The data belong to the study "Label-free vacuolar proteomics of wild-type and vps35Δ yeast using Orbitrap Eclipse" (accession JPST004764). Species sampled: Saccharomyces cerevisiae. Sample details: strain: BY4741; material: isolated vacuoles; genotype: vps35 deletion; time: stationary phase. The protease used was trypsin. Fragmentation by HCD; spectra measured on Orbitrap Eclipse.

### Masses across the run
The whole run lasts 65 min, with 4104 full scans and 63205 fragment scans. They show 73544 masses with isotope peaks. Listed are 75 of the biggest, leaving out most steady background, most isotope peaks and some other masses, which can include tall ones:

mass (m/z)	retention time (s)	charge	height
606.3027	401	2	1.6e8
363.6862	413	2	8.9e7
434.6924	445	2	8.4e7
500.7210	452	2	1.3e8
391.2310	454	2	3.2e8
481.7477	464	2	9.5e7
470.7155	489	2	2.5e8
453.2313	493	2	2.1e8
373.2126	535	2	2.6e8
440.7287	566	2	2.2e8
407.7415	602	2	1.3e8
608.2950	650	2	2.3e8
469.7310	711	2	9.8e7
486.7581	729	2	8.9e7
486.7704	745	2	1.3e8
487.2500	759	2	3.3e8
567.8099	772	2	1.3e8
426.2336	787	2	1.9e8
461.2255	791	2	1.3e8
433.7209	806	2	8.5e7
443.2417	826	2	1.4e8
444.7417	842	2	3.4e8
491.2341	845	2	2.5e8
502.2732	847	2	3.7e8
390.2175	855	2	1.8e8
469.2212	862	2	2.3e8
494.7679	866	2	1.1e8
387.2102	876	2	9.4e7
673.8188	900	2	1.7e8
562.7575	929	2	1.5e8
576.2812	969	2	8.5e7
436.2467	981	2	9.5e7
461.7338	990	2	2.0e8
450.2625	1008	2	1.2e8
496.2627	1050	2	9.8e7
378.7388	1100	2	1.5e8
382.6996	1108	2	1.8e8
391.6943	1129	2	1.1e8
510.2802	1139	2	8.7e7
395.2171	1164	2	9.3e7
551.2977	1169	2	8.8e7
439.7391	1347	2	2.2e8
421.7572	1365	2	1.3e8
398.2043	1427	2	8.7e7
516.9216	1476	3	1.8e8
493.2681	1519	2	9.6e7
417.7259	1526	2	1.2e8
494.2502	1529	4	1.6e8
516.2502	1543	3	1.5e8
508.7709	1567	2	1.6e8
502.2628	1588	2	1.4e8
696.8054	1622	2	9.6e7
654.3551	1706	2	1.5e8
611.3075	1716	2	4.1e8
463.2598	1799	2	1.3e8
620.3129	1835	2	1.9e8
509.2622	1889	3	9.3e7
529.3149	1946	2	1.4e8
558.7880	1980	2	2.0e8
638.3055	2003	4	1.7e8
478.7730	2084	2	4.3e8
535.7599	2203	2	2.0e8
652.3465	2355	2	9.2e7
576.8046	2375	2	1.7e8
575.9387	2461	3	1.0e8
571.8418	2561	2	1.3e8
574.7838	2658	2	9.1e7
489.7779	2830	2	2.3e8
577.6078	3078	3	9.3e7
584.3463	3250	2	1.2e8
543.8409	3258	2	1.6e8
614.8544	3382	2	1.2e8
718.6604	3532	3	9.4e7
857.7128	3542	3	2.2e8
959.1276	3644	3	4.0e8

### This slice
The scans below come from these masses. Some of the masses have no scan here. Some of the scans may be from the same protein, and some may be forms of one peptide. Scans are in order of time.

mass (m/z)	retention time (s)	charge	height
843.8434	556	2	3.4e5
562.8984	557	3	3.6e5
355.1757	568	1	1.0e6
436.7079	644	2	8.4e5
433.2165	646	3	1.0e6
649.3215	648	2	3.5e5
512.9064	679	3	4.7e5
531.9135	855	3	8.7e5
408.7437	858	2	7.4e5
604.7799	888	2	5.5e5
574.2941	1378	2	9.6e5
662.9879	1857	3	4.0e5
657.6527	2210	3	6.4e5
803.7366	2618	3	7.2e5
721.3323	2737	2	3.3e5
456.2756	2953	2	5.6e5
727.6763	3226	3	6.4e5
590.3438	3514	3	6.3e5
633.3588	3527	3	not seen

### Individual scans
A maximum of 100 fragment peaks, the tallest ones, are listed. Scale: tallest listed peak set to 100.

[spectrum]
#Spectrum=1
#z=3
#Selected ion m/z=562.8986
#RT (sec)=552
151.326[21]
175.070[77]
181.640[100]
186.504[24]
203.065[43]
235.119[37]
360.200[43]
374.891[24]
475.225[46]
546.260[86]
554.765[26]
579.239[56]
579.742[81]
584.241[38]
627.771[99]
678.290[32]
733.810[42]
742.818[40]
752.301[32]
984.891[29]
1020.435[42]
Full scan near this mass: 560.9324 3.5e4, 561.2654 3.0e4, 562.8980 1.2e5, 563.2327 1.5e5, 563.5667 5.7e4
Fragment assignments:
  175.070 a2
  203.065 b2
  235.119 internal PH
  360.200 y3
  475.225 y4
  546.260 y5
  579.239 y10^2
  627.771 y11^2
  678.290 y12^2
  733.810 y13-H2O^2
  742.818 y13^2
  1020.435 y9
Shortlist:
  DSETPHEDTEADANR: firm, 99%

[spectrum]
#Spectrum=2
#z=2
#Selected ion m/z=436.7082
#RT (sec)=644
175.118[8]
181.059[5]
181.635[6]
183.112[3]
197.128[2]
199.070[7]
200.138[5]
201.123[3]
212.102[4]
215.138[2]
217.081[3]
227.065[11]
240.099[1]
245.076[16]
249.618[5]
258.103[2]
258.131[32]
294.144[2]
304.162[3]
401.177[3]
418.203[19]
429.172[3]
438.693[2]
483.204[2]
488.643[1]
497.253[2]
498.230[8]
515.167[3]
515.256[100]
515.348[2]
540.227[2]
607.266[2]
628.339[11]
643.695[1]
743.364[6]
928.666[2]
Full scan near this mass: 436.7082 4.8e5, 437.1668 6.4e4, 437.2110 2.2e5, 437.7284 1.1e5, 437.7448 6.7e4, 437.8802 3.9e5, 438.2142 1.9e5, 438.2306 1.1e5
Fragment assignments:
  175.118 y1
  212.102 internal PN
  217.081 a2
  227.065 b2-H2O
  245.076 b2
  249.618 y4-NH3^2
  258.131 y4^2
  304.162 y2
  401.177 y3-NH3
  418.203 y3
  498.230 y4-NH3
  515.256 y4
  628.339 y5
  743.364 y6
Shortlist:
  EDLPNER: firm, 99%

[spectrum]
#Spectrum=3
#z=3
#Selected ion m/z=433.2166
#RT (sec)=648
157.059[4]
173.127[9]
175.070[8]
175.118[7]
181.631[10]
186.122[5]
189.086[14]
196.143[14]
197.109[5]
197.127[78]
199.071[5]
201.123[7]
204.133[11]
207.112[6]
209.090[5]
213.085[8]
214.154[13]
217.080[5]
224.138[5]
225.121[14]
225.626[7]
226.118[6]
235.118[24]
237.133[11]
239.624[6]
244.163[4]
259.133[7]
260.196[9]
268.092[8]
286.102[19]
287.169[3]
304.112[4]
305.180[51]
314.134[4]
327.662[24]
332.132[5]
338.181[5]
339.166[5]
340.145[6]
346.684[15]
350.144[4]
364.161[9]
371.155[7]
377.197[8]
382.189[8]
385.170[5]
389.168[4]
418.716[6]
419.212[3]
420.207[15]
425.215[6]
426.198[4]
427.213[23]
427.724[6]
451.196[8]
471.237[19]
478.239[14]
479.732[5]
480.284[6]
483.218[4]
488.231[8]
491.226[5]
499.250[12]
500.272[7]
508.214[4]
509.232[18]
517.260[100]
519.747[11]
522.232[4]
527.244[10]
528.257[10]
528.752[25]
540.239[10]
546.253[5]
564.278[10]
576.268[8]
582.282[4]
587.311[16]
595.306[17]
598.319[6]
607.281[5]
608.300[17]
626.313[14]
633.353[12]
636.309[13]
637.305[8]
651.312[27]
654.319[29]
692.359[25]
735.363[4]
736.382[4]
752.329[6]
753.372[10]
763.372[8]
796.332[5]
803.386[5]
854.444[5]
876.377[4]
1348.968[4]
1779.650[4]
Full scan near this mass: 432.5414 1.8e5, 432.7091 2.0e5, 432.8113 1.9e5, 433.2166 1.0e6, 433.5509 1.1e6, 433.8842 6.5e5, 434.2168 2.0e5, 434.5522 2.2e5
Fragment assignments:
  173.127 internal TV-CO
  186.122 y2-H2O
  189.086 internal ST
  199.071 internal DT-H2O
  201.123 internal TV
  204.133 y2
  213.085 internal PD
  214.154 a2
  217.080 internal DT
  224.138 b2-H2O
  225.121 b2-NH3
  235.118 internal HP
  237.133 internal VH
  259.133 y5^2
  286.102 internal DST-H2O
  287.169 y3-H2O
  304.112 internal DST
  305.180 y3
  314.134 internal PDT
  327.662 y6^2
  338.181 internal TVH
  339.166 b3-H2O
  340.145 b3-NH3
  350.144 internal HPD
  371.155 internal PDTG
  377.197 y7^2
  382.189 b7-H2O^2
  418.716 y8-H2O^2
  420.207 y4
  425.215 internal STVH
  426.198 b4-H2O
  427.213 prec-H2O^3
  427.724 y8^2
  471.237 y9^2
  488.231 b9-H2O^2
  499.250 y5-H2O
  517.260 y5
  519.747 y10-H2O^2
  527.244 b5-H2O
  528.752 y10^2
  576.268 b11^2
  626.313 b6-H2O
  636.309 y6-H2O
  654.319 y6
  763.372 b7-H2O
Shortlist:
  QLDSTVHPDTGK: firm, 99%

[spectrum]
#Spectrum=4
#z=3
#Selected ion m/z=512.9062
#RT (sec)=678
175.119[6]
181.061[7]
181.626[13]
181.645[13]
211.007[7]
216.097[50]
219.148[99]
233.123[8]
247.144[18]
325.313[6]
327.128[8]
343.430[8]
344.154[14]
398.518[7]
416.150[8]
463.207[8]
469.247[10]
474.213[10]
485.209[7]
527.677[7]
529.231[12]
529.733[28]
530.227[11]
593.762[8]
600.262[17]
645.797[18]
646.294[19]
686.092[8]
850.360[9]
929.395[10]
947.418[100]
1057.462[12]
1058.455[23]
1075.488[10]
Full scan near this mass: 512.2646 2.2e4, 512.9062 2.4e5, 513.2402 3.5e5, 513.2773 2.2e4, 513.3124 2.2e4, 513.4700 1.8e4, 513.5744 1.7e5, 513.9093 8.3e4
Fragment assignments:
  216.097 internal SQ
  219.148 a2
  247.144 b2
  344.154 internal SQQ
  463.207 y4
  474.213 y8^2
  485.209 internal PSYH
  529.231 b9-NH3^2
  529.733 y9-NH3^2
  593.762 y10-NH3^2
  645.797 y11^2
  646.294 y11^2 M+1
  850.360 y7
  929.395 y8-H2O
  947.418 y8
  1057.462 b9-NH3
  1058.455 y9-NH3
  1075.488 y9
Shortlist:
  FVSQQPSYHDSNK: good, 90%

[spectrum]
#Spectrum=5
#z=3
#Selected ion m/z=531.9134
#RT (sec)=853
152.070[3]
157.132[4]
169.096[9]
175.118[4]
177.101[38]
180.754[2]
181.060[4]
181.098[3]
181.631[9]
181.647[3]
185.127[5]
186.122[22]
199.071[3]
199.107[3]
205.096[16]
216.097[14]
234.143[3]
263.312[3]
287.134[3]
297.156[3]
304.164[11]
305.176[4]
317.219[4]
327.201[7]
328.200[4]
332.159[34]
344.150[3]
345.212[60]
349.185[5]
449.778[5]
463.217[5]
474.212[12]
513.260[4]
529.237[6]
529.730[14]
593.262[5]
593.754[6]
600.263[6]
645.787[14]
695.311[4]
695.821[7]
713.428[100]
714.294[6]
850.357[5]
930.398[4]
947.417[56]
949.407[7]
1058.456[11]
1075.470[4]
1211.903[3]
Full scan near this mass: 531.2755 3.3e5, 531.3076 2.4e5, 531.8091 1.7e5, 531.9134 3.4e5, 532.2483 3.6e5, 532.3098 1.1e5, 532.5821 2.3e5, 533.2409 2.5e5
Relative to scan 4, the neutral mass is about 57.02 Da heavier. Shared peaks include scan 4's y4, y7, y8, y8^2, y9 and y11^2. Shifted by that mass: scan 4's b2 to 304.164 (b3 here).
Fragment assignments:
  177.101 a2
  205.096 b2
  304.164 b3
  463.217 y4
  474.212 y8^2
  529.237 y9-H2O^2
  529.730 y9-NH3^2
  593.262 y10-H2O^2
  593.754 y10-NH3^2
  600.263 y5
  645.787 y11^2
  695.311 y12^2
  850.357 y7
  930.398 y8-NH3
  947.417 y8
  1058.456 y9-NH3
  1075.470 y9
Shortlist:
  GFVSQQPSYHDSNK: firm, 99%

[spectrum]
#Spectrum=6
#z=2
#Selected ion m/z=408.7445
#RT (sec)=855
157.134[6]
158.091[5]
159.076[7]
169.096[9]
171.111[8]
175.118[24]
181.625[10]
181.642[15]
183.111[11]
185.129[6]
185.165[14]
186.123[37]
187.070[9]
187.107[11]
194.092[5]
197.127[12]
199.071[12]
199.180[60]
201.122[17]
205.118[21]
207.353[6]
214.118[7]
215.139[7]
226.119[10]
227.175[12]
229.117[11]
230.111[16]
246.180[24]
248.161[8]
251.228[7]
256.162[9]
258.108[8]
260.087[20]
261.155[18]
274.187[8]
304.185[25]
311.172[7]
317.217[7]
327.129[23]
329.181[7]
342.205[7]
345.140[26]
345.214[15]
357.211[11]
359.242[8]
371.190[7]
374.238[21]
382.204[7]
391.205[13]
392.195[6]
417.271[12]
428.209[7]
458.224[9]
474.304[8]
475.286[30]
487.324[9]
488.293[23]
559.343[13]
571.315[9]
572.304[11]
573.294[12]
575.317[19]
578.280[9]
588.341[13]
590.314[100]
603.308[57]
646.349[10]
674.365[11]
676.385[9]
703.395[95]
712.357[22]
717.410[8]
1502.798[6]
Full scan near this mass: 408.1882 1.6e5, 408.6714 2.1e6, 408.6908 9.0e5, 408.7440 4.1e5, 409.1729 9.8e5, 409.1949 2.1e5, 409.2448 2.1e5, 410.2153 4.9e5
Fragment assignments:
  199.180 a2
  227.175 b2
  246.180 y2
  311.172 internal TQV-H2O
  327.129 internal DTQ-H2O
  329.181 internal TQV
  342.205 b3
  345.140 internal DTQ
  357.211 y3-NH3
  374.238 y3
  458.224 internal LDTQ
  475.286 y4
  571.315 b5
  572.304 y5-H2O
  573.294 y5-NH3
  590.314 y5
  703.395 y6
Shortlist:
  ILDTQVK: firm, 98%

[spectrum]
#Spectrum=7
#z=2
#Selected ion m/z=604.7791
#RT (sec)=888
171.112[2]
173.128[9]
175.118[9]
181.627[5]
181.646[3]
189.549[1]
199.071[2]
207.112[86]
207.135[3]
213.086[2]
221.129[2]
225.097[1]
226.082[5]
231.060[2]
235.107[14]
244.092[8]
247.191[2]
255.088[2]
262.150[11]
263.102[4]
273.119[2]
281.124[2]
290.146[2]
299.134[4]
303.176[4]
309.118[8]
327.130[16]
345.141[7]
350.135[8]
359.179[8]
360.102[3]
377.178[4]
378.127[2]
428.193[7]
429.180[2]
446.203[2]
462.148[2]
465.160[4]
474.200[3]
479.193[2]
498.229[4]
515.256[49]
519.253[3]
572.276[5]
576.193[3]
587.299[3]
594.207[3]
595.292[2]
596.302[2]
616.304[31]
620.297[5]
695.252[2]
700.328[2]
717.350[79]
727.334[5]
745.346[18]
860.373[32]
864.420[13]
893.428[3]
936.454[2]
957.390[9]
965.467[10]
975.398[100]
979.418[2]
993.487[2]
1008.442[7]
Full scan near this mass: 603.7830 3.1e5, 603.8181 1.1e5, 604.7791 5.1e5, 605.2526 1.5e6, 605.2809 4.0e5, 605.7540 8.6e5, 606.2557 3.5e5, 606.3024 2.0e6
Fragment assignments:
  175.118 y1
  226.082 b2-H2O
  244.092 b2
  303.176 y2
  327.130 b3-H2O
  345.141 b3
  359.179 y6^2
  474.200 b4-H2O
  519.253 y4
  620.297 y5
  700.328 y6-NH3
  717.350 y6
  864.420 y7
  965.467 y8
Shortlist:
  ENTFPTSEQR: firm, 99%

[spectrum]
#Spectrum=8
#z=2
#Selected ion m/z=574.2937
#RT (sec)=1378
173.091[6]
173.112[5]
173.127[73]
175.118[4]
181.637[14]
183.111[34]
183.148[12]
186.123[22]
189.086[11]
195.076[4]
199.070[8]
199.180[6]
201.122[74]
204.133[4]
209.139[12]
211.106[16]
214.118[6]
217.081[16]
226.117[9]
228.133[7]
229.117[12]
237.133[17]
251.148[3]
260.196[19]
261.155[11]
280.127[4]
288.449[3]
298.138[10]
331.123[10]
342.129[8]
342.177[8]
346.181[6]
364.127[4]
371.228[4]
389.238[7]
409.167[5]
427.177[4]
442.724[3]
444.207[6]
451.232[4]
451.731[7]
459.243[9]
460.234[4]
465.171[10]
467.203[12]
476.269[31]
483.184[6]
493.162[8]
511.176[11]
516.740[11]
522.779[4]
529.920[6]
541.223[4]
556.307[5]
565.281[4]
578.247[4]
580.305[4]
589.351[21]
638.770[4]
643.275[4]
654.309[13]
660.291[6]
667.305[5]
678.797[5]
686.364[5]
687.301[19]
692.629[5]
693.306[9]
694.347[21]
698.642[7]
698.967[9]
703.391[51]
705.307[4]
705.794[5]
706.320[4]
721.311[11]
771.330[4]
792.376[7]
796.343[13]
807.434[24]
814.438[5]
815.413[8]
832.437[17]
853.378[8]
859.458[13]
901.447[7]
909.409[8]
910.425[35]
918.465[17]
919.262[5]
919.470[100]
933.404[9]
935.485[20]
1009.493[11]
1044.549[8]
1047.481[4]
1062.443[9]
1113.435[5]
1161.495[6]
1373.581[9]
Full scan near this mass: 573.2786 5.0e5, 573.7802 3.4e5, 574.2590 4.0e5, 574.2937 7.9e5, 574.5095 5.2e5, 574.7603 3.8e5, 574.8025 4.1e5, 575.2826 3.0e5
Fragment assignments:
  201.122 a2
  211.106 b2-H2O
  229.117 b2
  260.196 y2
  298.138 b3-H2O
  331.123 internal SEN
  371.228 y3-H2O
  389.238 y3
  427.177 b4-H2O
  444.207 internal SENL
  451.232 y8-H2O^2
  451.731 y8-NH3^2
  459.243 y4-NH3
  460.234 y8^2
  476.269 y4
  541.223 b5-H2O
  565.281 prec-H2O^2
  589.351 y5
  654.309 b6-H2O
  686.364 y6-NH3
  703.391 y6
  815.413 y7-NH3
  832.437 y7
  901.447 y8-H2O
  919.470 y8
Shortlist:
  EVSENLSEIK: firm, 99%
Probably co-isolated: NVQINGTQFK, 2+, precursor 574.80. Ions: b2 214.118, b3 342.177, y5 580.305, y6 694.347, y7 807.434, y8 935.485

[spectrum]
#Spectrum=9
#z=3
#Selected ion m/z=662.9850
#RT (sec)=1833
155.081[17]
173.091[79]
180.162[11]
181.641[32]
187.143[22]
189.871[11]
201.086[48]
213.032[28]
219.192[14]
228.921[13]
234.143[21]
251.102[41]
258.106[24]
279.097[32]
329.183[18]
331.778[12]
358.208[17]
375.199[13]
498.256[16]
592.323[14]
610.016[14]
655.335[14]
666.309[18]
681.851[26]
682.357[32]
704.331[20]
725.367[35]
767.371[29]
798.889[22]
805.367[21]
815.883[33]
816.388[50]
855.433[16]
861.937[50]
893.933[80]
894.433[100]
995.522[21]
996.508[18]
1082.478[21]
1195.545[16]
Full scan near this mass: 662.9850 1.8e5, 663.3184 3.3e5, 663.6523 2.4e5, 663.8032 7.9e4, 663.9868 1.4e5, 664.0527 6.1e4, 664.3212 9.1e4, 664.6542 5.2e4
Fragment assignments:
  173.091 a2
  201.086 b2
  234.143 y2
  258.106 b3
  655.335 b7
  666.309 y6
  815.883 y15^2
  816.388 y15^2 M+1
  861.937 y17-CH4SO^2
  893.933 y17^2
  894.433 y17^2 M+1
  1082.478 y10
  1195.545 y11
Shortlist:
  AEGVANLHLDEATGEM[Oxidation]VSK: firm, 99%

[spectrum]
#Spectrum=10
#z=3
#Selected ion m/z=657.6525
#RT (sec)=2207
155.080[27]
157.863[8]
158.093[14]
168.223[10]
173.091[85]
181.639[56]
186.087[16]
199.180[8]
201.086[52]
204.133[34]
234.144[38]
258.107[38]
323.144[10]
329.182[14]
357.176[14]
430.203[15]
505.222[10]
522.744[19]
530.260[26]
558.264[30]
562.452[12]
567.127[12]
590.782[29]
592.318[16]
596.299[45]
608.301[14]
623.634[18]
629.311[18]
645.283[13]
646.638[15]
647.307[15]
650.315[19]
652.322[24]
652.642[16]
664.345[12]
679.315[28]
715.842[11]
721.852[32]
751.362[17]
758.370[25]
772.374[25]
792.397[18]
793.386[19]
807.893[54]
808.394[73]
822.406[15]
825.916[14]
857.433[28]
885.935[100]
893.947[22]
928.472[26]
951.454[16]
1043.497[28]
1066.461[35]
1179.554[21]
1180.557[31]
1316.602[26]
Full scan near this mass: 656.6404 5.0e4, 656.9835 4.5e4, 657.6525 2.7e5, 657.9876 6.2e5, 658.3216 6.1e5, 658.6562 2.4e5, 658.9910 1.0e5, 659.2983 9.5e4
Relative to scan 9, this peptide measures about 16.00 Da lighter. Shared peaks include that scan's b2, b3 and y2. Moved by the same mass, divided by the ion's charge: scan 9's y6 to 650.315, y10 to 1066.461, y11 to 1179.554, y15^2 to 807.893, y17^2 to 885.935.
Fragment assignments:
  158.093 internal AN-CO
  173.091 a2
  186.087 internal AN
  201.086 b2
  234.144 y2
  258.107 b3
  329.182 a4
  357.176 b4
  650.315 y6
  652.322 b13-H2O^2
  751.362 y7
  772.374 y14^2
  792.397 b8
  807.893 y15^2
  808.394 y15^2 M+1
  822.406 y8
  857.433 y16^2
  885.935 y17^2
  1066.461 y10
  1179.554 y11
  1180.557 y11 M+1
  1316.602 y12
Shortlist:
  AEGVANLHLDEATGEMVSK: firm, 99%

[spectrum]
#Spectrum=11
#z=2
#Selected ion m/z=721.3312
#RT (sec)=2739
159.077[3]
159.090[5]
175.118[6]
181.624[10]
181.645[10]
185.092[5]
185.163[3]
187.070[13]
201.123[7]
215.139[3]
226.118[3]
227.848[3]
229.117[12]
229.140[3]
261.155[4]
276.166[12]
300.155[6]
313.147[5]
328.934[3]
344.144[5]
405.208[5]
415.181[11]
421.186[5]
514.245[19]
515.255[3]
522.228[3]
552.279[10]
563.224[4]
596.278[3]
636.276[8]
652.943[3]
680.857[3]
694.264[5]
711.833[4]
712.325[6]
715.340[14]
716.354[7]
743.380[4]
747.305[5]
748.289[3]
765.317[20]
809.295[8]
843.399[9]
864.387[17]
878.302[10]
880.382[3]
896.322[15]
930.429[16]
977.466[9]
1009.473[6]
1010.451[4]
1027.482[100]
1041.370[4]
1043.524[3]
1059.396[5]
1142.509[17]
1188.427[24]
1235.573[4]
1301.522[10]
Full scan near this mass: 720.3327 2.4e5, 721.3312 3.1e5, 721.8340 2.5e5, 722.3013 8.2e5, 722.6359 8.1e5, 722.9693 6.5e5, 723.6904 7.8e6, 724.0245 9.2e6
Fragment assignments:
  159.077 a2
  175.118 y1
  185.092 internal PS
  187.070 b2
  201.123 internal DL-CO
  229.117 internal DL
  276.166 y2
  300.155 b3
  313.147 internal PSQ
  344.144 internal DLD
  405.208 y3
  415.181 b4
  514.245 y8^2
  552.279 y4
  712.325 prec-H2O^2
  715.340 y5
  843.399 y6
  930.429 y7
  1009.473 y8-H2O
  1010.451 y8-NH3
  1027.482 y8
  1142.509 y9
Shortlist:
  ADLDPSQYFETR: firm, 99%

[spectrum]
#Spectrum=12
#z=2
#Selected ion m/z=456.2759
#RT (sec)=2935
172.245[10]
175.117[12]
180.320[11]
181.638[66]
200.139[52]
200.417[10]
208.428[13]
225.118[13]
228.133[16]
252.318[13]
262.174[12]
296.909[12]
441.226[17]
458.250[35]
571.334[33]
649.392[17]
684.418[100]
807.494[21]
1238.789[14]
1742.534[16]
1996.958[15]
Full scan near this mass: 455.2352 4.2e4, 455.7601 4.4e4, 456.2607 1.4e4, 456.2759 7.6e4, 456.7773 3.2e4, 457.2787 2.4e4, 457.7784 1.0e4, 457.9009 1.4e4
Fragment assignments:
  175.117 y1
  200.139 a2
  228.133 b2
  441.226 y3-NH3
  458.250 y3
  571.334 y4
  684.418 y5
Shortlist:
  NILLPWR: firm, 98%

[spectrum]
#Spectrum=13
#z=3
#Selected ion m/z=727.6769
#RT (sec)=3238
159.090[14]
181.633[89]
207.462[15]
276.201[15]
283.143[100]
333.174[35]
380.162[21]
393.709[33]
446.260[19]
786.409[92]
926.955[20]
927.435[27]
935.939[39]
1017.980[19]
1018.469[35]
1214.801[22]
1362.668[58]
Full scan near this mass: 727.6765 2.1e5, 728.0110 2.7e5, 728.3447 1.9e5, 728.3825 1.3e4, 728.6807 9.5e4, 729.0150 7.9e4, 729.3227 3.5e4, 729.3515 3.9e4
Fragment assignments:
  159.090 imm(W)
  283.143 a2
  333.174 y3
  380.162 internal NQH
  393.709 y7^2
  446.260 y4
  786.409 y7
  927.435 y16-NH3^2
  935.939 y16^2
  1362.668 y12
Shortlist:
  FYENQHPFQGFPGWLGEK: good, 90%

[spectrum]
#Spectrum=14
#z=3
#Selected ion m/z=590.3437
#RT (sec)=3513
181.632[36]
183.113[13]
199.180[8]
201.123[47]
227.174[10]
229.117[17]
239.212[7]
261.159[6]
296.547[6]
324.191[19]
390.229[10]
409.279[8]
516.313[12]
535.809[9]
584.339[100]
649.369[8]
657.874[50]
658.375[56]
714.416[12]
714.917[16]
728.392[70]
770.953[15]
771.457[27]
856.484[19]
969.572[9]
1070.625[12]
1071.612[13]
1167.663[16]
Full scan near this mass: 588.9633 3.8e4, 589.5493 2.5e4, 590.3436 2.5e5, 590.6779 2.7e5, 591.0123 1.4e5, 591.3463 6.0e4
Fragment assignments:
  199.180 internal LL-CO
  201.123 a2
  227.174 internal LL
  229.117 b2
  261.159 internal LF
  324.191 b3-H2O
  516.313 y4
  535.809 y9^2
  584.339 y10^2
  649.369 y11-NH3^2
  657.874 y11^2
  658.375 y11^2 M+1
  714.416 y12^2
  714.917 y12^2 M+1
  728.392 y6
  770.953 y13^2
  771.457 y13^2 M+1
  856.484 y7
  969.572 y8
  1070.625 y9
  1167.663 y10
Shortlist:
  EVLLFPTLKPDVLRE: firm, 99%

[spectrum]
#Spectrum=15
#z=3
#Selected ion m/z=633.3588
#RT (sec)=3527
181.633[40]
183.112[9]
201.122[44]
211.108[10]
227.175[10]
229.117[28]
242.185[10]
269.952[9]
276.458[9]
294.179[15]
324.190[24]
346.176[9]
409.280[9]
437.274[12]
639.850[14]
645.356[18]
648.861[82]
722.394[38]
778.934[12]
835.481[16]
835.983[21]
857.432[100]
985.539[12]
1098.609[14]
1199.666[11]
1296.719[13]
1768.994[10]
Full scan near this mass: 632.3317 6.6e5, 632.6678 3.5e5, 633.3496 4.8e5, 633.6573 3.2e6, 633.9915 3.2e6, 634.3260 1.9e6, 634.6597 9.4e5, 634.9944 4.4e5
Compared with scan 14, the neutral mass is about 129.05 Da heavier. The peaks in common include scan 14's b2. Moved by the same mass: scan 14's y4 to 645.356 (y5 here), y6 to 857.432 (y7 here), y7 to 985.539 (y8 here), y8 to 1098.609 (y9 here), y9 to 1199.666 (y10 here).
Fragment assignments:
  201.122 a2
  211.108 b2-H2O
  227.175 internal LL
  229.117 b2
  242.185 internal LK
  324.190 b3-H2O
  346.176 internal FPT
  437.274 b4-H2O
  639.850 y11-H2O^2
  645.356 y5
  648.861 y11^2
  722.394 y12^2
  778.934 y13^2
  835.481 y14^2
  835.983 y14^2 M+1
  857.432 y7
  985.539 y8
  1098.609 y9
  1199.666 y10
  1296.719 y11
  1768.994 y15
Shortlist:
  EVLLFPTLKPDVLREE: firm, 99%

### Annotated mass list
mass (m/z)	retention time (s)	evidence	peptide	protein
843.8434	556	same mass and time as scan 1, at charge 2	DSETPHEDTEADANR	HBT1
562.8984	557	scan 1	DSETPHEDTEADANR	HBT1
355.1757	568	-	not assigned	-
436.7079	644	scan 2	EDLPNER	MSO1
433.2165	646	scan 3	QLDSTVHPDTGK	FSF1
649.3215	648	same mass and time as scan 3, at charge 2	QLDSTVHPDTGK	FSF1
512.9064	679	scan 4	FVSQQPSYHDSNK	HBT1
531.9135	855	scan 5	GFVSQQPSYHDSNK	HBT1
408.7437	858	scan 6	ILDTQVK	MSO1
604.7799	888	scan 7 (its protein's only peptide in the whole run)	ENTFPTSEQR	UBP9 (rests on one peptide)
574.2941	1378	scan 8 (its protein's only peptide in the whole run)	EVSENLSEIK	RRP15 (rests on one peptide)
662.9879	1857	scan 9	AEGVANLHLDEATGEM[Oxidation]VSK	KRS1
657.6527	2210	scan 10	AEGVANLHLDEATGEMVSK	KRS1
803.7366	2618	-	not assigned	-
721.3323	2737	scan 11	ADLDPSQYFETR	KRS1
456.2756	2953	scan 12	NILLPWR	HBT1
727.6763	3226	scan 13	FYENQHPFQGFPGWLGEK	MSO1
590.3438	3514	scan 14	EVLLFPTLKPDVLRE	KRS1
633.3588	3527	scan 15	EVLLFPTLKPDVLREE	KRS1

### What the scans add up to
- Scans 1, 4, 5 and 12: 4 peptides of Protein HBT1 (HBT1, Q07653). These scans cover residues 70-76, 82-96 and 420-433 of its 1046 residues.
- Scans 2, 6 and 13: 3 peptides of Protein MSO1 (MSO1, P53604). These scans cover residues 56-80 and 82-88 of its 210 residues.
- Scans 9, 10, 11, 14 and 15: 4 peptides of Lysine--tRNA ligase, cytoplasmic (KRS1, P15180). These scans cover residues 11-29, 66-77 and 569-584 of its 591 residues.